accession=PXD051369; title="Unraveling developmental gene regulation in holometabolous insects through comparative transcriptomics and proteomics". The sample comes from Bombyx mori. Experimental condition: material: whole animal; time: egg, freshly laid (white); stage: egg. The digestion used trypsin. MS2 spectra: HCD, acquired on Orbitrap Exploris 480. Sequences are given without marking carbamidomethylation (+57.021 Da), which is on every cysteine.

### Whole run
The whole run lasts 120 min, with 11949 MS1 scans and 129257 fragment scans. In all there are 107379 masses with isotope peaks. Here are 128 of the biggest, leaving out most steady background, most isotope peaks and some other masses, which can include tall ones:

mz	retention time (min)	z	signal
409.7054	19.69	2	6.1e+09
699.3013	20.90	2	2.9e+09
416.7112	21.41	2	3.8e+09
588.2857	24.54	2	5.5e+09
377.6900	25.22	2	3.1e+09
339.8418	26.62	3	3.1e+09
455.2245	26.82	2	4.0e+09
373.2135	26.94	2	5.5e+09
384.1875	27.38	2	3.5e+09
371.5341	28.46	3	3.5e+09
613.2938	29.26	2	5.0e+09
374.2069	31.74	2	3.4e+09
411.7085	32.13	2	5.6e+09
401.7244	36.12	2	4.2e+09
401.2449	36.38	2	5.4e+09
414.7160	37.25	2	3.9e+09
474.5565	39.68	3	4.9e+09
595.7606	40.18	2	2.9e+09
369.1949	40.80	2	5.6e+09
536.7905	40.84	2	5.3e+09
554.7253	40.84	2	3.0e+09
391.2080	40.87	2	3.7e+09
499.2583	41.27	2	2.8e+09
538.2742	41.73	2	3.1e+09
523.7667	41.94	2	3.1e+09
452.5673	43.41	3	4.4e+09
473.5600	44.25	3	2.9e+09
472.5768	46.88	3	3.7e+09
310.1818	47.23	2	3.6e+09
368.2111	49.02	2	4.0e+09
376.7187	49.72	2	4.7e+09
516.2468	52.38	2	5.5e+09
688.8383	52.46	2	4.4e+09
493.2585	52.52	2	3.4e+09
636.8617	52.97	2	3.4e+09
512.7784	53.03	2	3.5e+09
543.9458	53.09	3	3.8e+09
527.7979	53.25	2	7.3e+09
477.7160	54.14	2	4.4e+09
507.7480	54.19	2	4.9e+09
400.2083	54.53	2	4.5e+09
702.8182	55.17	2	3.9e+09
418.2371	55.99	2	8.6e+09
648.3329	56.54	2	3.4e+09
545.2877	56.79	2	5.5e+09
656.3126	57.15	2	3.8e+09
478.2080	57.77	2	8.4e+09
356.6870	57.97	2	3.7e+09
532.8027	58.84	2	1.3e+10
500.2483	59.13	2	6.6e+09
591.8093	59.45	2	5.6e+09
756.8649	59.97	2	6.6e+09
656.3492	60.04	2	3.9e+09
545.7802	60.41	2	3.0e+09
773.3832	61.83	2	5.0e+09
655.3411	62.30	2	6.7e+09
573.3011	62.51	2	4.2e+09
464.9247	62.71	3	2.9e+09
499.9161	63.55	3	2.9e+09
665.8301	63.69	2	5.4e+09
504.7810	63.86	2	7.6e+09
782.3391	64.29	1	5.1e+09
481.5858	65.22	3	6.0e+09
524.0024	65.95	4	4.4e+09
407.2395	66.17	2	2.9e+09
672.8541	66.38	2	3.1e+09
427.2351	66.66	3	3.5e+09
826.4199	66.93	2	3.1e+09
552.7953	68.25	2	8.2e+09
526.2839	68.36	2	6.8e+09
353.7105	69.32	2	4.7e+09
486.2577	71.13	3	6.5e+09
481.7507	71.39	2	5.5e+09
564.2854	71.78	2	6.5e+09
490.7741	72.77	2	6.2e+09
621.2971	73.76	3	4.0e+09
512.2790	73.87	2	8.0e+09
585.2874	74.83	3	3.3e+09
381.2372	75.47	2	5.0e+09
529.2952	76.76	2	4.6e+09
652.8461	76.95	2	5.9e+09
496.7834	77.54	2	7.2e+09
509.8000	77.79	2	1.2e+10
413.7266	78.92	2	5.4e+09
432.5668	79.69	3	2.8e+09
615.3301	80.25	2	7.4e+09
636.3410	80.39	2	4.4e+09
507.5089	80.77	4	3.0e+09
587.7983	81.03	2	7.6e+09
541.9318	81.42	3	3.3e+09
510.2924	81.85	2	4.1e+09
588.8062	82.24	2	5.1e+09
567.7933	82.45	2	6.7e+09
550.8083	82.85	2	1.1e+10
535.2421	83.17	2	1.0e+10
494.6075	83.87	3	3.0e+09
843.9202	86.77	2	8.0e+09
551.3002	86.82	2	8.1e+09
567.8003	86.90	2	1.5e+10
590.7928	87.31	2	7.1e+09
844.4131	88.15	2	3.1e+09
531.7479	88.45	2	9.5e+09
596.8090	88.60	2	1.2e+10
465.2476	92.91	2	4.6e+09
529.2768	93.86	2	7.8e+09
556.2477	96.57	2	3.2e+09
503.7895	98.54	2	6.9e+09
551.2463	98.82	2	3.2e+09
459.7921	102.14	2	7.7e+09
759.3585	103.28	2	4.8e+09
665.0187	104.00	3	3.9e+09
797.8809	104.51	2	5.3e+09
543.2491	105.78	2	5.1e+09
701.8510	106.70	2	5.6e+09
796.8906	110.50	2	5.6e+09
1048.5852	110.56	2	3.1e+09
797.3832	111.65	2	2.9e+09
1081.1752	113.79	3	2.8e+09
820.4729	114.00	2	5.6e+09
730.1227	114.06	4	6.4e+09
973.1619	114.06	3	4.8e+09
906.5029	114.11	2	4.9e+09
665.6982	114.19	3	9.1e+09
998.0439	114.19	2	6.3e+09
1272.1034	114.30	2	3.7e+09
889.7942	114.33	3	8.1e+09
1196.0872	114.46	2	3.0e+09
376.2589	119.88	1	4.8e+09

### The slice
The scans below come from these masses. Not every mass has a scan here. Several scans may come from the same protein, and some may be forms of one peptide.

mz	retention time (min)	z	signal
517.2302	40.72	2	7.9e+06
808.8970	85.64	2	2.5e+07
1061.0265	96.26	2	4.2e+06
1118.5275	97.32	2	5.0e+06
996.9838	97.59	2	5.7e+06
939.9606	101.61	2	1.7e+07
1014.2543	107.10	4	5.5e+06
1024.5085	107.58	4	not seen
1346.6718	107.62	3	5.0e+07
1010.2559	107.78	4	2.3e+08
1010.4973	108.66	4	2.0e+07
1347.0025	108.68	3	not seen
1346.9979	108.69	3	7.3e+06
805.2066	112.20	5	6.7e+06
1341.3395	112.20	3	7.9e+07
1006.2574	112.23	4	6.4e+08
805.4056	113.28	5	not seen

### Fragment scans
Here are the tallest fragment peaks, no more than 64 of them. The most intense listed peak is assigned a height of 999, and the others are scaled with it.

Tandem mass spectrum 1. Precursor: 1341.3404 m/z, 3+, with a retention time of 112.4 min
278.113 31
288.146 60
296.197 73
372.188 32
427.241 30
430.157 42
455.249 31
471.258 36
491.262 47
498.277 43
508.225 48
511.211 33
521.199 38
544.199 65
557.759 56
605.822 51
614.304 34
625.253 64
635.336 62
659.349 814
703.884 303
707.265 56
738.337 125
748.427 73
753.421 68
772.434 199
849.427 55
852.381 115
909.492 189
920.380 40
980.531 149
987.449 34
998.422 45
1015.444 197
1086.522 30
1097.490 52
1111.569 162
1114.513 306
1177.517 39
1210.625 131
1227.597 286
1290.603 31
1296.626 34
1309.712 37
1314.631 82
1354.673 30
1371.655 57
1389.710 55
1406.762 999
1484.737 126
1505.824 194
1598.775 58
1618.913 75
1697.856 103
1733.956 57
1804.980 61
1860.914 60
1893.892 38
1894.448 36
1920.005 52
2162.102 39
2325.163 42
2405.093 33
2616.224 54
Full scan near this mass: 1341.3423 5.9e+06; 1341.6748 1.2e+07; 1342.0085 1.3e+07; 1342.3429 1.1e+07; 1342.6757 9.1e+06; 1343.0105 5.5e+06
Peptide candidates:
1. HVCNNLNYVISGINVYNQDADIVPVVMAHLPAGTSAR (99%)
Protein: Egg-specific protein (693022, Q17219)
Peak assignments:
  491.262 y5
  659.349 y7 +PA
  772.434 y8 +L
  909.492 y9 +H
  455.249 y9^2
  980.531 y10 +A
  1111.569 y11 +M
  605.822 y12^2 +V
  1309.712 y13 +V
  1406.762 y14 +P
  703.884 y14^2
  1505.824 y15 +V
  753.421 y15^2
  1618.913 y16 +I
  1733.956 y17 +D
  1804.980 y18 +A
  1920.005 y19 +D
  2162.102 y21 +NQ
  2325.163 y22 +Y
  511.211 b4
  625.253 b5 +N
  738.337 b6 +L
  852.381 b7 +N
  1015.444 b8 +Y
  508.225 b8^2
  1114.513 b9 +V
  557.759 b9^2
  1227.597 b10 +I
  614.304 b10^2
  1314.631 b11 +S
  1371.655 b12 +G
  1484.737 b13 +I
  1598.775 b14 +N
  1697.856 b15 +V
  849.427 b15^2
  1860.914 b16 +Y
  998.422 b8-17
  1097.490 b9-17
  1296.626 b11-18
  987.449 a8
  1086.522 a9
  278.113 internal NY
  296.197 internal VPV
  372.188 internal SGIN
  427.241 internal PVVM
  430.157 internal QDAD
  498.277 internal PVVMA
  521.199 internal YNQD
  635.336 internal PVVMAH

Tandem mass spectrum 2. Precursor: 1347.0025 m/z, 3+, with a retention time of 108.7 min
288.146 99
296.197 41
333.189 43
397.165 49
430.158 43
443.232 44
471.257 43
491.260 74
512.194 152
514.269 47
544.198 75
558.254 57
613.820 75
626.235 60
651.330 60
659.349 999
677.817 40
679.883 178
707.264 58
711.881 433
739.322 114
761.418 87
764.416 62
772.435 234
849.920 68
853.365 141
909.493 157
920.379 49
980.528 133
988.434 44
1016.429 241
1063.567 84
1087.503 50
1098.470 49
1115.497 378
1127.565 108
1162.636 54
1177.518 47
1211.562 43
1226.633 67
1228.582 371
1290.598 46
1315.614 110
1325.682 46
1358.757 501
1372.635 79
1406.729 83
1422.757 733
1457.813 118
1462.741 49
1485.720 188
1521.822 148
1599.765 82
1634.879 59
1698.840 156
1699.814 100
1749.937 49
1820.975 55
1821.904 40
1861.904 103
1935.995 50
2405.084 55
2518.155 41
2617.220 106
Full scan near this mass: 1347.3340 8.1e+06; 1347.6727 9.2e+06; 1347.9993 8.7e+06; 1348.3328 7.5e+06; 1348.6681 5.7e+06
Compared with scan 1, the neutral mass is about 16.99 Da heavier. Shared peaks include that scan's y5, y7, y8, y9 and y10.
Peptide candidates:
1. HVCN[Deamidated]NLNYVISGINVYNQDADIVPVVM[Oxidation]AHLPAGTSAR (95%)
Protein: Egg-specific protein (693022, Q17219)
Peak assignments:
  333.189 y3 +SAR
  491.260 y5 +GT
  659.349 y7 +PA
  772.435 y8 +L
  909.493 y9 +H
  980.528 y10 +A
  1127.565 y11 +M[Oxidation]
  1226.633 y12 +V
  613.820 y12^2
  1422.757 y14 +PV
  711.881 y14^2
  1521.822 y15 +V
  761.418 y15^2
  1749.937 y17 +DI
  1820.975 y18 +A
  1935.995 y19 +D
  1821.904 y34^2
  397.165 b3 +HVC
  512.194 b4 +N[Deamidated]
  626.235 b5 +N
  739.322 b6 +L
  853.365 b7 +N
  1016.429 b8 +Y
  1115.497 b9 +V
  558.254 b9^2
  1228.582 b10 +I
  1315.614 b11 +S
  1372.635 b12 +G
  1485.720 b13 +I
  1599.765 b14 +N
  1698.840 b15 +V
  849.920 b15^2
  1861.904 b16 +Y
  2405.084 b21
  2518.155 b22 +I
  1063.567 y11-64
  1162.636 y12-64
  1358.757 y14-64
  679.883 y14-64^2
  1098.470 b9-17
  1211.562 b10-17
  677.817 b12-18^2
  988.434 a8
  1087.503 a9
  296.197 internal VPV
  430.158 internal QDAD
  443.232 internal PVVM[Oxidation]
  514.269 internal PVVM[Oxidation]A
  651.330 internal PVVM[Oxidation]AH

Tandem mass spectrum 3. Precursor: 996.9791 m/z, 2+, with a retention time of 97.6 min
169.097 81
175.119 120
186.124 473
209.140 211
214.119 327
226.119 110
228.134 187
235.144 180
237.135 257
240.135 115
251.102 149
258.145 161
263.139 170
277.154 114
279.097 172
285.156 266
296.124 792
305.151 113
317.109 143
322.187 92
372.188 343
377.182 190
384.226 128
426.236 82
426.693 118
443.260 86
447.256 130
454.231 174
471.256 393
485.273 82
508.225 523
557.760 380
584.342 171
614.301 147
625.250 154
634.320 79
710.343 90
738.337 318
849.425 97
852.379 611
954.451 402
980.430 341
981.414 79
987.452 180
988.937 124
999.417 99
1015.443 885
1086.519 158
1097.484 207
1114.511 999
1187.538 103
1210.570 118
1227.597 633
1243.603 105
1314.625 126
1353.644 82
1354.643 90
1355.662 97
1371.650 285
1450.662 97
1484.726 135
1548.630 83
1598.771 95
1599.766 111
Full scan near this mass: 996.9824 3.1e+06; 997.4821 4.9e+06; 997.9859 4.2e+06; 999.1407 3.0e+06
Compared with scan 1, the neutral mass is about 2029.06 Da lighter. Recurring here: that scan's b9^2, b10, b10^2, b11, b12, b13, b14 and b15^2.
Peptide candidates:
1. HVCNNLNYVISGINVYN (99%)
Protein: Egg-specific protein (693022, Q17219)
Peak assignments:
  296.124 y2 +YN
  237.135 b2 +HV
  625.250 b5 +CNN
  738.337 b6 +L
  852.379 b7 +N
  1015.443 b8 +Y
  508.225 b8^2
  1114.511 b9 +V
  557.760 b9^2
  1227.597 b10 +I
  614.301 b10^2
  1314.625 b11 +S
  1371.650 b12 +G
  1484.726 b13 +I
  1598.771 b14 +N
  849.425 b15^2 +V
  279.097 y2-17
  377.182 y3-18
  1097.484 b9-17
  1210.570 b10-17
  1353.644 b12-18
  209.140 a2
  710.343 a6
  987.452 a8
  1086.519 a9
  186.124 internal NV-28
  214.119 internal NV
  228.134 internal NL
  235.144 internal YV-28
  240.135 internal ISG-18
  258.145 internal ISG
  263.139 internal YV
  285.156 internal GIN
  372.188 internal SGIN
  384.226 internal GINV
  1354.643 b12-18+i
  1599.766 b14+i

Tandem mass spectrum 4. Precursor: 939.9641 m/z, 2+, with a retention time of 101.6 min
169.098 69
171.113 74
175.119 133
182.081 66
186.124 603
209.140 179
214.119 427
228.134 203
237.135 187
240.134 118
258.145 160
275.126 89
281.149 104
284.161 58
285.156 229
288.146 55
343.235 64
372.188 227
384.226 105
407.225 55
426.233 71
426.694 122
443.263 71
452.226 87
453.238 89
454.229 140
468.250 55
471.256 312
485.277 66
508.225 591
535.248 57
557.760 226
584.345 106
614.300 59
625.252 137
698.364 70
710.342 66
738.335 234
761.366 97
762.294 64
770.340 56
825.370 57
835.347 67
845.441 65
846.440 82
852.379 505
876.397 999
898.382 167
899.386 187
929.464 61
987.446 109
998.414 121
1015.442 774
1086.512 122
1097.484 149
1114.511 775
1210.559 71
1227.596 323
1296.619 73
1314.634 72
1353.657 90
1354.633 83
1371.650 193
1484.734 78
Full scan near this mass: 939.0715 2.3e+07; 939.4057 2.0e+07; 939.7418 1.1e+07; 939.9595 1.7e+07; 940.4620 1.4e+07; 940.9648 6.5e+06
Against scan 3, this peptide measures about 114.03 Da lighter. Recurring here: that scan's b8^2, b9, b9^2, b10, b10^2, b11, b12 and b13.
Peptide candidates:
1. HVCNNLNYVISGINVY (99%)
Protein: Egg-specific protein (693022, Q17219)
Peak assignments:
  182.081 y1 +Y
  281.149 y2 +V
  237.135 b2 +HV
  625.252 b5 +CNN
  738.335 b6 +L
  852.379 b7 +N
  1015.442 b8 +Y
  508.225 b8^2
  1114.511 b9 +V
  557.760 b9^2
  1227.596 b10 +I
  614.300 b10^2
  1314.634 b11 +S
  1371.650 b12 +G
  1484.734 b13 +I
  835.347 b7-17
  998.414 b8-17
  1097.484 b9-17
  1210.559 b10-17
  1296.619 b11-18
  1354.633 b12-17
  209.140 a2
  710.342 a6
  987.446 a8
  1086.512 a9
  171.113 internal GI
  186.124 internal NV-28
  214.119 internal NV
  228.134 internal NL
  240.134 internal ISG-18
  258.145 internal ISG
  285.156 internal GIN
  372.188 internal SGIN
  384.226 internal GINV

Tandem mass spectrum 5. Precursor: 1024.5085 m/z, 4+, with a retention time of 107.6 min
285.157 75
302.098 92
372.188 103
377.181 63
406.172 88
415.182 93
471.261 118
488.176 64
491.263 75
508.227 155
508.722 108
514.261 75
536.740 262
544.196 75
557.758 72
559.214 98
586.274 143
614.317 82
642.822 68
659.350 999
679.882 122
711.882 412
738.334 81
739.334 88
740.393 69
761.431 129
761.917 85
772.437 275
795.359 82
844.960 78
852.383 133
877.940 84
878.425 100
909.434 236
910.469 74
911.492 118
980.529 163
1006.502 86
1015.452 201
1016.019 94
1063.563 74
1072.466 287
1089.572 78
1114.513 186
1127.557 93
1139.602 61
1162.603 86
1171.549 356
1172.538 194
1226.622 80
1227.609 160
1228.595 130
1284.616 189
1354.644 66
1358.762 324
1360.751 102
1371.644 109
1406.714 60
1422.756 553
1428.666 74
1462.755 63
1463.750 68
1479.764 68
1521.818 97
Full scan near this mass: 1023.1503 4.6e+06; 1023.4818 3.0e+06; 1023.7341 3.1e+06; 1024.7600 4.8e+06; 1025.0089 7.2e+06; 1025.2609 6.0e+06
Peptide candidates: no peptide assigned

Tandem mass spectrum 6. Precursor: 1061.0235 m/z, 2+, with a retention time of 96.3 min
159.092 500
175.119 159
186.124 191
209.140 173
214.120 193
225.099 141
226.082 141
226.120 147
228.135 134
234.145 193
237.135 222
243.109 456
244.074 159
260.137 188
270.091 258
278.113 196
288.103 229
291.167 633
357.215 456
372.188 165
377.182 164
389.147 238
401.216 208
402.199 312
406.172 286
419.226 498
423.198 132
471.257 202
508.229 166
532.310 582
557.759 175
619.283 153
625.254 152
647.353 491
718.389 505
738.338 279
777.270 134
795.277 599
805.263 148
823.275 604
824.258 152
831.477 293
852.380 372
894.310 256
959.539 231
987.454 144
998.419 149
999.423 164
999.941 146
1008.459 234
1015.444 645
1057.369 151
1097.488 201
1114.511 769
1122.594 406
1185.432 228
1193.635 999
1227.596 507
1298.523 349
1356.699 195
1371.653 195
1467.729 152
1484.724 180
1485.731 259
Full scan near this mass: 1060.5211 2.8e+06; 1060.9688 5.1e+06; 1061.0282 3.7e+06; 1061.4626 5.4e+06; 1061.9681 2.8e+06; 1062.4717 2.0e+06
Against scan 3, this peptide measures about 128.09 Da heavier. Shared peaks include that scan's b6, b7, b8, b9, b9^2, b10, b12 and b13.
Peptide candidates:
1. HVCNNLNYVISGINVYNQ (90%)
Protein: Egg-specific protein (693022, Q17219)
Peak assignments:
  237.135 b2 +HV
  625.254 b5 +CNN
  738.338 b6 +L
  852.380 b7 +N
  1015.444 b8 +Y
  1114.511 b9 +V
  557.759 b9^2
  1227.596 b10 +I
  1371.653 b12 +SG
  1484.724 b13 +I
  243.109 y2-18
  406.172 y3-18
  998.419 b8-17
  1097.488 b9-17
  209.140 a2
  987.454 a8
  357.215 internal VISG
  372.188 internal SGIN
  377.182 internal NYV
  999.423 b8-17+i
  1485.731 b13+i

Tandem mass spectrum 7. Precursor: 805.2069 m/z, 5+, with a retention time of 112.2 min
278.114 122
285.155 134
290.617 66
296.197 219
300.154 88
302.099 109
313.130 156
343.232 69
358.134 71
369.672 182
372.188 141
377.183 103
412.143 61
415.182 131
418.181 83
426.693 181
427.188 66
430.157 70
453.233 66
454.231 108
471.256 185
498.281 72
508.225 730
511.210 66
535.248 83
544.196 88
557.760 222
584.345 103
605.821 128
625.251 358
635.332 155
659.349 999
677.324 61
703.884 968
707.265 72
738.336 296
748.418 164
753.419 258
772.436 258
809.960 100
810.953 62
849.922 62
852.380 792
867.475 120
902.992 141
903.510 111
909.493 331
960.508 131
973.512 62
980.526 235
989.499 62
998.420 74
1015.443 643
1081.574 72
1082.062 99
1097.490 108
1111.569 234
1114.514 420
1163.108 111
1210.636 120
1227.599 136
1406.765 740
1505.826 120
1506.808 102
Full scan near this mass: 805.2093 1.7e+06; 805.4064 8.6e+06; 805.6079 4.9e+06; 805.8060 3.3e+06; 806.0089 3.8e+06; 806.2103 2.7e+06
Same neutral mass as scan 1, in a different charge state and at about the same time. Shared peaks include scan 1's y9, y10, y11, y12^2, y14, y14^2, y15 and y15^2.
Peptide candidates:
1. HVCNNLNYVISGINVYNQDADIVPVVMAHLPAGTSAR (99%)
Protein: Egg-specific protein (693022, Q17219)
Peak assignments:
  659.349 y7
  772.436 y8 +L
  909.493 y9 +H
  980.526 y10 +A
  1111.569 y11 +M
  1210.636 y12 +V
  605.821 y12^2
  1406.765 y14 +PV
  703.884 y14^2
  1505.826 y15 +V
  753.419 y15^2
  809.960 y16^2 +I
  867.475 y17^2 +D
  902.992 y18^2 +A
  960.508 y19^2 +D
  511.210 b4
  625.251 b5 +N
  313.130 b5^2
  738.336 b6 +L
  369.672 b6^2
  852.380 b7 +N
  426.693 b7^2
  1015.443 b8 +Y
  508.225 b8^2
  1114.514 b9 +V
  557.760 b9^2
  1227.599 b10 +I
  418.181 b7-17^2
  998.420 b8-17
  1097.490 b9-17
  677.324 b12-18^2
  278.114 internal NY
  285.155 internal GIN
  296.197 internal VPV
  300.154 internal ADI
  302.099 internal DAD
  358.134 internal NQD
  372.188 internal SGIN
  377.183 internal NYV
  415.182 internal DADI
  430.157 internal QDAD
  635.332 internal PVVMAH

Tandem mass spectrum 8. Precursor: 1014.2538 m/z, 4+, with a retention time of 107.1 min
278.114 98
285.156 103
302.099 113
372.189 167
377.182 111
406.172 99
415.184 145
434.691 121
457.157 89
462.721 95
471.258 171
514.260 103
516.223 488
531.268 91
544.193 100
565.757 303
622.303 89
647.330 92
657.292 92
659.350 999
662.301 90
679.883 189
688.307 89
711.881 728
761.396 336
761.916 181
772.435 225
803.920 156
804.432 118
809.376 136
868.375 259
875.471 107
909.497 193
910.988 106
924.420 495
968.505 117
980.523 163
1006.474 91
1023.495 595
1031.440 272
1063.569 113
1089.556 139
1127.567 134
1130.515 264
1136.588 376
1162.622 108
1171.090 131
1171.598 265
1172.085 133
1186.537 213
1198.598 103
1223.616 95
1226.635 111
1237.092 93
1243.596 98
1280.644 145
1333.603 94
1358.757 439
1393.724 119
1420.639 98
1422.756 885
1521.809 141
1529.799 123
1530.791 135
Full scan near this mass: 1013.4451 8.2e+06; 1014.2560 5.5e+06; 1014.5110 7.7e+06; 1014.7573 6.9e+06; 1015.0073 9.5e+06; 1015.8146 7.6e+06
Peptide candidates:
1. H[Oxidation]VCNNLNYVISGINVYNQDADIVPVVM[Oxidation]AHLPAGTSAR (35%)
Protein: Egg-specific protein (693022, Q17219), if the peptide is right
Peak assignments:
  659.350 y7
  772.435 y8 +L
  909.497 y9 +H
  980.523 y10 +A
  1127.567 y11 +M[Oxidation]
  1226.635 y12 +V
  1422.756 y14 +PV
  711.881 y14^2
  875.471 y17^2 +DIV
  910.988 y18^2 +A
  968.505 y19^2 +D
  1089.556 y21^2 +NQ
  1171.090 y22^2 +Y
  868.375 b7
  434.691 b7^2
  1031.440 b8 +Y
  516.223 b8^2
  1130.515 b9 +V
  565.757 b9^2
  1243.596 b10 +I
  622.303 b10^2
  1063.569 y11-64
  1358.757 y14-64
  679.883 y14-64^2
  278.114 internal NY
  285.156 internal GIN
  302.099 internal DAD
  372.189 internal SGIN
  377.182 internal NYV
  406.172 internal YNQ
  415.184 internal DADI
  1171.598 y22^2+i

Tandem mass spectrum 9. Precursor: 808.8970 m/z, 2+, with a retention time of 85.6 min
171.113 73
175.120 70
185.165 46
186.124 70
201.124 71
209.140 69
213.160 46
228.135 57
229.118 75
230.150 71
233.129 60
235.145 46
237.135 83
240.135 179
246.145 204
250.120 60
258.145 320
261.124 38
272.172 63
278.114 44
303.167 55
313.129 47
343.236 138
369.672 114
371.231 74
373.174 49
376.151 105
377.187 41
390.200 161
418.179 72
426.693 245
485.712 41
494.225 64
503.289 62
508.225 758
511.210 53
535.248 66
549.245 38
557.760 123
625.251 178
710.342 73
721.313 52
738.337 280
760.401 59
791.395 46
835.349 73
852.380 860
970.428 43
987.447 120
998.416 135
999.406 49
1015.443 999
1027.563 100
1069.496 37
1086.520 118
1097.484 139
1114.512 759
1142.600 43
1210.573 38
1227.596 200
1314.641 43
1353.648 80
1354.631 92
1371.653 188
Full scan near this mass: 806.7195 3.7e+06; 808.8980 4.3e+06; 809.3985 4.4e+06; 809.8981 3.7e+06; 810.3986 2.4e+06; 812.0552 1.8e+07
Relative to scan 4, the neutral mass is about 262.13 Da lighter. The peaks in common include scan 4's b6, b7, b8, b8^2, b9, b9^2, b10 and b12.
Peptide candidates:
1. HVCNNLNYVISGIN (99%)
Protein: Egg-specific protein (693022, Q17219)
Peak assignments:
  246.145 y2 +IN
  303.167 y3 +G
  390.200 y4 +S
  503.289 y5 +I
  237.135 b2 +HV
  511.210 b4 +CN
  625.251 b5 +N
  738.337 b6 +L
  852.380 b7 +N
  426.693 b7^2
  1015.443 b8 +Y
  508.225 b8^2
  1114.512 b9 +V
  557.760 b9^2
  1227.596 b10 +I
  1371.653 b12 +SG
  228.135 y2-18
  229.118 y2-17
  373.174 y4-17
  721.313 b6-17
  835.349 b7-17
  418.179 b7-17^2
  998.416 b8-17
  1097.484 b9-17
  549.245 b9-17^2
  1210.573 b10-17
  1353.648 b12-18
  1354.631 b12-17
  209.140 a2
  710.342 a6
  987.447 a8
  1086.520 a9
  171.113 internal GI
  185.165 internal VI-28
  201.124 internal IS
  213.160 internal VI
  240.135 internal ISG-18
  250.120 internal NY-28
  258.145 internal ISG
  278.114 internal NY
  371.231 internal ISGI

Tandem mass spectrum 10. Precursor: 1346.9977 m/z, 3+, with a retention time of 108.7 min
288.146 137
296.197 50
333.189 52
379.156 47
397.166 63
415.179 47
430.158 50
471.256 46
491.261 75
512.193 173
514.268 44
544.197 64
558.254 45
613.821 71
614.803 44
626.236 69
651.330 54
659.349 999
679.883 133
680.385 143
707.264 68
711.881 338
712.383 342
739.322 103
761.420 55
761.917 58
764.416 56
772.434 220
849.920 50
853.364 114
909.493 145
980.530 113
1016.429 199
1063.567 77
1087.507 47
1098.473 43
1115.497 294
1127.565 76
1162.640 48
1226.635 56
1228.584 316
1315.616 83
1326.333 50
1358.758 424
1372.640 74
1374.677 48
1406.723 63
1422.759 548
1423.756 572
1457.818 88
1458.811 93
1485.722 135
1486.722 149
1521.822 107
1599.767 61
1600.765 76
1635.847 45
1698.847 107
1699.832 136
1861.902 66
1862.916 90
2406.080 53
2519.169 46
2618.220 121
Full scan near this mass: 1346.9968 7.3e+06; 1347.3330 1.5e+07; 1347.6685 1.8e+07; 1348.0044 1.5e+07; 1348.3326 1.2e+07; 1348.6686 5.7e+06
The same precursor as scan 2 and at about the same time. The peaks in common include that scan's y10, y11, y12, y12^2, y14, y14^2, y15 and y15^2.
Peptide candidates:
1. HVCN[Deamidated]NLNYVISGINVYNQDADIVPVVM[Oxidation]AHLPAGTSAR (95%)
2. HVCNN[Deamidated]LNYVISGINVYNQDADIVPVVM[Oxidation]AHLPAGTSAR (5%)
Protein: Egg-specific protein (693022, Q17219)
Peak assignments under the best match:
  333.189 y3 +SAR
  491.261 y5 +GT
  659.349 y7 +PA
  772.434 y8 +L
  909.493 y9 +H
  980.530 y10 +A
  1127.565 y11 +M[Oxidation]
  1226.635 y12 +V
  613.821 y12^2
  1422.759 y14 +PV
  711.881 y14^2
  1521.822 y15 +V
  761.420 y15^2
  397.166 b3 +HVC
  512.193 b4 +N[Deamidated]
  626.236 b5 +N
  739.322 b6 +L
  853.364 b7 +N
  1016.429 b8 +Y
  1115.497 b9 +V
  558.254 b9^2
  1228.584 b10 +I
  1315.616 b11 +S
  1372.640 b12 +G
  1485.722 b13 +I
  1599.767 b14 +N
  1698.847 b15 +V
  849.920 b15^2
  1861.902 b16 +Y
  1063.567 y11-64
  1162.640 y12-64
  1358.758 y14-64
  679.883 y14-64^2
  1457.818 y15-64
  379.156 b3-18
  1098.473 b9-17
  1087.507 a9
  296.197 internal VPV
  430.158 internal QDAD
  514.268 internal PVVM[Oxidation]A
  651.330 internal PVVM[Oxidation]AH
  680.385 y14-64^2+i
  712.383 y14^2+i
  761.917 y15^2+i
  1423.756 y14+i
  1458.811 y15-64+i
  1486.722 b13+i
  1600.765 b14+i
  1862.916 b16+i

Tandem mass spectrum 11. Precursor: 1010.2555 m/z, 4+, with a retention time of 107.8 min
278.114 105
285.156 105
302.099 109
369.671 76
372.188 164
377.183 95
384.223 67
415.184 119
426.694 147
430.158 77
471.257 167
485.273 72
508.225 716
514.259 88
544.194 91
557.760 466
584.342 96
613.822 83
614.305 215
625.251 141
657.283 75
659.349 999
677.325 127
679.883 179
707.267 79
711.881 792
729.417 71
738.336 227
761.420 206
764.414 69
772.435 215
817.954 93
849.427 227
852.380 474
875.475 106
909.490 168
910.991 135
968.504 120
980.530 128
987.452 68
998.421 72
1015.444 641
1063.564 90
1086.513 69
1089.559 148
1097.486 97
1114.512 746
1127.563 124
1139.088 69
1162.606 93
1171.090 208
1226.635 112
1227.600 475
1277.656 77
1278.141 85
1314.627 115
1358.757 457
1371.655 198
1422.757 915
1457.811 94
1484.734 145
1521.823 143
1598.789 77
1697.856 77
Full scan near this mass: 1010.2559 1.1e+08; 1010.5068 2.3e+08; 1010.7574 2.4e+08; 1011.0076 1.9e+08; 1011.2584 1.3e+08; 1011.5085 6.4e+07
Against scan 10, the neutral mass is about 0.98 Da lighter. Shared peaks include scan 10's y10, y11, y12, y12^2, y14, y14^2, y15 and y15^2. Moved by the same mass: that scan's b5 to 625.251, b6 to 738.336, b7 to 852.380, b8 to 1015.444, b9 to 1114.512.
Peptide candidates:
1. HVCNNLNYVISGINVYNQDADIVPVVM[Oxidation]AHLPAGTSAR (99%)
Protein: Egg-specific protein (693022, Q17219)
Peak assignments:
  659.349 y7
  772.435 y8 +L
  909.490 y9 +H
  980.530 y10 +A
  1127.563 y11 +M[Oxidation]
  1226.635 y12 +V
  613.822 y12^2
  1422.757 y14 +PV
  711.881 y14^2
  1521.823 y15 +V
  761.420 y15^2
  817.954 y16^2 +I
  875.475 y17^2 +D
  910.991 y18^2 +A
  968.504 y19^2 +D
  1089.559 y21^2 +NQ
  1171.090 y22^2 +Y
  1277.656 y24^2 +NV
  625.251 b5
  738.336 b6 +L
  369.671 b6^2
  852.380 b7 +N
  426.694 b7^2
  1015.444 b8 +Y
  508.225 b8^2
  1114.512 b9 +V
  557.760 b9^2
  1227.600 b10 +I
  614.305 b10^2
  1314.627 b11 +S
  1371.655 b12 +G
  1484.734 b13 +I
  1598.789 b14 +N
  1697.856 b15 +V
  849.427 b15^2
  1063.564 y11-64
  1358.757 y14-64
  679.883 y14-64^2
  729.417 y15-64^2
  1139.088 y22-64^2
  998.421 b8-17
  1097.486 b9-17
  677.325 b12-18^2
  987.452 a8
  1086.513 a9
  278.114 internal NY
  285.156 internal GIN
  302.099 internal DAD
  372.188 internal SGIN
  377.183 internal NYV
  384.223 internal GINV
  415.184 internal DADI
  430.158 internal QDAD

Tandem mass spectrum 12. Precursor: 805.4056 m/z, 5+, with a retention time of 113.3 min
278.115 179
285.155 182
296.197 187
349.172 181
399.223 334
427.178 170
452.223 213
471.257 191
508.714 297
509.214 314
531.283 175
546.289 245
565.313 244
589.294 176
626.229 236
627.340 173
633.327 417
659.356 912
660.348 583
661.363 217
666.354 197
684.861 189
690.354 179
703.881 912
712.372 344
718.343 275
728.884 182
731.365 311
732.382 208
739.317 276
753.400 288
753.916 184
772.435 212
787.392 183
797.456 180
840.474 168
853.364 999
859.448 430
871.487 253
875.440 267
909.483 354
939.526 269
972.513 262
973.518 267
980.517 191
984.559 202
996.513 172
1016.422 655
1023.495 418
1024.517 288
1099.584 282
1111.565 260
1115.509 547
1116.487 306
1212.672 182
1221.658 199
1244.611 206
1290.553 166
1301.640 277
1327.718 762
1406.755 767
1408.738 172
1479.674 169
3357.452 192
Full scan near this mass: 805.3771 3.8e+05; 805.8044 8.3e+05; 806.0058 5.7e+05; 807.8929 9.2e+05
Peptide candidates:
1. HVCNN[Deamidated]LNYVISGINVYNQDADIVPVVMAHLPAGTSAR (45%)
2. HVCN[Deamidated]NLNYVISGINVYNQDADIVPVVMAHLPAGTSAR (45%)
Protein: Egg-specific protein (693022, Q17219)
Peak assignments under the best match:
  659.356 y7
  772.435 y8 +L
  909.483 y9 +H
  980.517 y10 +A
  1111.565 y11 +M
  1406.755 y14 +PVV
  703.881 y14^2
  1024.517 y20^2
  626.229 b5
  739.317 b6 +L
  853.364 b7 +N
  427.178 b7^2
  1016.422 b8 +Y
  508.714 b8^2
  1115.509 b9 +V
  285.155 internal GIN
  296.197 internal VPV
  399.223 internal ADIV
  509.214 b8^2+i

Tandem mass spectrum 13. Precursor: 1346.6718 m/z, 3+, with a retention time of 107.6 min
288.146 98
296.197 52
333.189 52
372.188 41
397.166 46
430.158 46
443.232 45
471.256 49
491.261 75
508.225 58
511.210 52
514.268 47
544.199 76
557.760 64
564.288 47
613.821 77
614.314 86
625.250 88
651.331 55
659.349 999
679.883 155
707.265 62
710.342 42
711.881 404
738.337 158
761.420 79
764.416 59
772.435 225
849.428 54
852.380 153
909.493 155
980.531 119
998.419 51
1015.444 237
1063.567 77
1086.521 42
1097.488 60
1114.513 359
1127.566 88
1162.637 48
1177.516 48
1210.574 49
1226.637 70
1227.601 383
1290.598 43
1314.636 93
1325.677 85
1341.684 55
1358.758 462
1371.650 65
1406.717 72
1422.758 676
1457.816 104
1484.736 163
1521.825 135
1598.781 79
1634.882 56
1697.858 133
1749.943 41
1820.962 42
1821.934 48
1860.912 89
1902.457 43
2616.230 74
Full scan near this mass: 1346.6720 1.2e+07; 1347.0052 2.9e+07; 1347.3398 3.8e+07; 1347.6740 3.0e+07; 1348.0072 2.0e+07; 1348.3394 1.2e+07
Same neutral mass as scan 11, at another charge and at about the same time. Recurring here: scan 11's y10, y11, y12, y12^2, y14, y14^2, y15 and y15^2.
Peptide candidates:
1. HVCNNLNYVISGINVYNQDADIVPVVM[Oxidation]AHLPAGTSAR (99%)
Protein: Egg-specific protein (693022, Q17219)
Peak assignments:
  333.189 y3 +SAR
  491.261 y5 +GT
  659.349 y7 +PA
  772.435 y8 +L
  909.493 y9 +H
  980.531 y10 +A
  1127.566 y11 +M[Oxidation]
  564.288 y11^2
  1226.637 y12 +V
  613.821 y12^2
  1422.758 y14 +PV
  711.881 y14^2
  1521.825 y15 +V
  761.420 y15^2
  1749.943 y17 +DI
  1820.962 y18 +A
  397.166 b3 +HVC
  511.210 b4 +N
  625.250 b5 +N
  738.337 b6 +L
  852.380 b7 +N
  1015.444 b8 +Y
  508.225 b8^2
  1114.513 b9 +V
  557.760 b9^2
  1227.601 b10 +I
  1314.636 b11 +S
  1371.650 b12 +G
  1484.736 b13 +I
  1598.781 b14 +N
  1697.858 b15 +V
  849.428 b15^2
  1860.912 b16 +Y
  1063.567 y11-64
  1162.637 y12-64
  1358.758 y14-64
  679.883 y14-64^2
  998.419 b8-17
  1097.488 b9-17
  1210.574 b10-17
  710.342 a6
  1086.521 a9
  296.197 internal VPV
  372.188 internal SGIN
  430.158 internal QDAD
  443.232 internal PVVM[Oxidation]
  514.268 internal PVVM[Oxidation]A
  651.331 internal PVVM[Oxidation]AH

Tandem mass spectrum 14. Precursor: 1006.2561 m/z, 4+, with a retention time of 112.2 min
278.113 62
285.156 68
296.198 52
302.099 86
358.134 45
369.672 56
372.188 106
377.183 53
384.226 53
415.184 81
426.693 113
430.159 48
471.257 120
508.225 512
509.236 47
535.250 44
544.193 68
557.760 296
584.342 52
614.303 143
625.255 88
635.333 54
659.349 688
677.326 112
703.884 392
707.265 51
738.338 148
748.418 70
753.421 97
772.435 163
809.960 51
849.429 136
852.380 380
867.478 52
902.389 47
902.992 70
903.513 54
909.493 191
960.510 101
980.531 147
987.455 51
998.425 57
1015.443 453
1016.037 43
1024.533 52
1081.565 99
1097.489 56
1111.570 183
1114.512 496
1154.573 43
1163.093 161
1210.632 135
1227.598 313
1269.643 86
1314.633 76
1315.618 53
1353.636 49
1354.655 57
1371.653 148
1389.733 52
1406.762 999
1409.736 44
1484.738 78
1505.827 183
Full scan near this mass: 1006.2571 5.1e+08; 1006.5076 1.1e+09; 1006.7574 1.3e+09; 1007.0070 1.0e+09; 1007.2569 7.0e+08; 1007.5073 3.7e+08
Same neutral mass as scan 7, in a different charge state and at about the same time. Shared peaks include that scan's y14, y14^2, y15, y15^2, y16^2, y17^2, y18^2 and y19^2.
Peptide candidates:
1. HVCNNLNYVISGINVYNQDADIVPVVMAHLPAGTSAR (99%)
Protein: Egg-specific protein (693022, Q17219)
Peak assignments:
  659.349 y7
  772.435 y8 +L
  909.493 y9 +H
  980.531 y10 +A
  1111.570 y11 +M
  1210.632 y12 +V
  1406.762 y14 +PV
  703.884 y14^2
  1505.827 y15 +V
  753.421 y15^2
  809.960 y16^2 +I
  867.478 y17^2 +D
  902.992 y18^2 +A
  960.510 y19^2 +D
  1024.533 y20^2 +Q
  1081.565 y21^2 +N
  1163.093 y22^2 +Y
  1269.643 y24^2 +NV
  625.255 b5
  738.338 b6 +L
  369.672 b6^2
  852.380 b7 +N
  426.693 b7^2
  1015.443 b8 +Y
  508.225 b8^2
  1114.512 b9 +V
  557.760 b9^2
  1227.598 b10 +I
  614.303 b10^2
  1314.633 b11 +S
  1371.653 b12 +G
  1484.738 b13 +I
  849.429 b15^2 +NV
  1389.733 y14-17
  1154.573 y22-17^2
  998.425 b8-17
  1097.489 b9-17
  1353.636 b12-18
  677.326 b12-18^2
  987.455 a8
  278.113 internal NY
  285.156 internal GIN
  296.198 internal VPV
  302.099 internal DAD
  358.134 internal NQD
  372.188 internal SGIN
  377.183 internal NYV
  384.226 internal GINV
  415.184 internal DADI
  430.159 internal QDAD
  635.333 internal PVVMAH

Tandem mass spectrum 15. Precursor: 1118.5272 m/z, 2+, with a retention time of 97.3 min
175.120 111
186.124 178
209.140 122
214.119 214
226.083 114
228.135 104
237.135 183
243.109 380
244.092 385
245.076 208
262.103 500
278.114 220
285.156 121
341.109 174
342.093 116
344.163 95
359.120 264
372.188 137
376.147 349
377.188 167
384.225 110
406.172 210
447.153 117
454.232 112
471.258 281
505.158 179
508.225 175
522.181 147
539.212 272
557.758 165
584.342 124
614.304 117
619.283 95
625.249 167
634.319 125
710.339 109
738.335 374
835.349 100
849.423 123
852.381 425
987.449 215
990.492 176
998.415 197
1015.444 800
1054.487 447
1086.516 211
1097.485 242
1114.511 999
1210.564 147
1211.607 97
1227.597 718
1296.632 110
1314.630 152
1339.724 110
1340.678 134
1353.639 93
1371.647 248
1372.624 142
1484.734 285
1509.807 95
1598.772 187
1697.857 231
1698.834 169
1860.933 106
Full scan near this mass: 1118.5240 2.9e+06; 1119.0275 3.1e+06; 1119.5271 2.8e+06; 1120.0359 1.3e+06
Against scan 6, the neutral mass is about 115.01 Da heavier. The peaks in common include that scan's b6, b7, b8, b9, b9^2, b10, b12 and b13.
Peptide candidates:
1. HVCNNLNYVISGINVYNQD (99%)
Protein: Egg-specific protein (693022, Q17219)
Peak assignments:
  262.103 y2 +QD
  376.147 y3 +N
  539.212 y4 +Y
  237.135 b2 +HV
  625.249 b5 +CNN
  738.335 b6 +L
  852.381 b7 +N
  1015.444 b8 +Y
  1114.511 b9 +V
  557.758 b9^2
  1227.597 b10 +I
  614.304 b10^2
  1314.630 b11 +S
  1371.647 b12 +G
  1484.734 b13 +I
  1598.772 b14 +N
  1697.857 b15 +V
  849.423 b15^2
  244.092 y2-18
  245.076 y2-17
  359.120 y3-17
  522.181 y4-17
  835.349 b7-17
  998.415 b8-17
  1097.485 b9-17
  1210.564 b10-17
  1296.632 b11-18
  1353.639 b12-18
  209.140 a2
  710.339 a6
  987.449 a8
  1086.516 a9
  186.124 internal NV-28
  214.119 internal NV
  228.135 internal NL
  243.109 internal NQ
  278.114 internal NY
  285.156 internal GIN
  372.188 internal SGIN
  384.225 internal GINV
  406.172 internal YNQ

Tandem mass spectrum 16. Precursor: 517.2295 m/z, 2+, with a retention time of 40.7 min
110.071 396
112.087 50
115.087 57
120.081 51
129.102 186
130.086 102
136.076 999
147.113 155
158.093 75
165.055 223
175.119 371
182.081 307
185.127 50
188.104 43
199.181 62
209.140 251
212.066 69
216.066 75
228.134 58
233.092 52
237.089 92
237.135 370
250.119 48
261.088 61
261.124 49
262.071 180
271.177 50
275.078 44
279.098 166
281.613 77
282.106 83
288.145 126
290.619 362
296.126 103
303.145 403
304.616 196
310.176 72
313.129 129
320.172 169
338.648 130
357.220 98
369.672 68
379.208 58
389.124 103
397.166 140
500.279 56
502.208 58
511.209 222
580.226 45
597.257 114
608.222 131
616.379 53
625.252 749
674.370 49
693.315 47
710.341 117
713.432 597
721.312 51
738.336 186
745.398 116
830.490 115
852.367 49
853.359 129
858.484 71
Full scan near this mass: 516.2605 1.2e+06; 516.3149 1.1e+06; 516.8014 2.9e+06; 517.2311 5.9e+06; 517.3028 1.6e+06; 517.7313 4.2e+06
Relative to scan 9, this peptide measures about 583.34 Da lighter. Shared peaks include that scan's b2, b4, b5 and b6.
Peptide candidates:
1. HVCNNLNY (99%)
Protein: Egg-specific protein (693022, Q17219)
Peak assignments:
  182.081 y1 +Y
  296.126 y2 +N
  237.135 b2 +HV
  397.166 b3 +C
  511.209 b4 +N
  625.252 b5 +N
  313.129 b5^2
  738.336 b6 +L
  369.672 b6^2
  279.098 y2-17
  608.222 b5-17
  304.616 b5-17^2
  721.312 b6-17
  209.140 a2
  597.257 a5
  710.341 a6
  228.134 internal NL
  389.124 internal CNN
  502.208 internal CNNL
  110.071 H immonium
  136.076 Y immonium

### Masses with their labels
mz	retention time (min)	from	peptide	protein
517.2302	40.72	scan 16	HVCNNLNY	Egg-specific protein (Q17219)
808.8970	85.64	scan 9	HVCNNLNYVISGIN	Egg-specific protein (Q17219)
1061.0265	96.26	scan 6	HVCNNLNYVISGINVYNQ	Egg-specific protein (Q17219)
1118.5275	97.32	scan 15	HVCNNLNYVISGINVYNQD	Egg-specific protein (Q17219)
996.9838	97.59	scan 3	HVCNNLNYVISGINVYN	Egg-specific protein (Q17219)
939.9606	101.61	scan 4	HVCNNLNYVISGINVY	Egg-specific protein (Q17219)
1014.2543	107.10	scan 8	H[Oxidation]VCNNLNYVISGINVYNQDADIVPVVM[Oxidation]AHLPAGTSAR (only a guess)	Egg-specific protein (Q17219), if the peptide is right
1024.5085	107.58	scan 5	not assigned	-
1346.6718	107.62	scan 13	HVCNNLNYVISGINVYNQDADIVPVVM[Oxidation]AHLPAGTSAR	Egg-specific protein (Q17219)
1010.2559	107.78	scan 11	HVCNNLNYVISGINVYNQDADIVPVVM[Oxidation]AHLPAGTSAR	Egg-specific protein (Q17219)
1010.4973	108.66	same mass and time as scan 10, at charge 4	HVCN[Deamidated]NLNYVISGINVYNQDADIVPVVM[Oxidation]AHLPAGTSAR (site uncertain)	Egg-specific protein (Q17219)
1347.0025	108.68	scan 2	HVCN[Deamidated]NLNYVISGINVYNQDADIVPVVM[Oxidation]AHLPAGTSAR	Egg-specific protein (Q17219)
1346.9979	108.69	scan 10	HVCN[Deamidated]NLNYVISGINVYNQDADIVPVVM[Oxidation]AHLPAGTSAR (site uncertain)	Egg-specific protein (Q17219)
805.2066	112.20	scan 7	HVCNNLNYVISGINVYNQDADIVPVVMAHLPAGTSAR	Egg-specific protein (Q17219)
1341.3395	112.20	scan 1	HVCNNLNYVISGINVYNQDADIVPVVMAHLPAGTSAR	Egg-specific protein (Q17219)
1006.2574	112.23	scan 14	HVCNNLNYVISGINVYNQDADIVPVVMAHLPAGTSAR	Egg-specific protein (Q17219)
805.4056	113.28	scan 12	HVCNN[Deamidated]LNYVISGINVYNQDADIVPVVMAHLPAGTSAR (site uncertain)	Egg-specific protein (Q17219)

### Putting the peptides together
- Scans 1, 2, 3, 4, 6, 7, 9, 10, 11, 12, 13, 14, 15 and 16: 7 peptides of Egg-specific protein (693022, Q17219). These scans cover residues 413-449 of its 559 residues. Scan 8 may belong here too.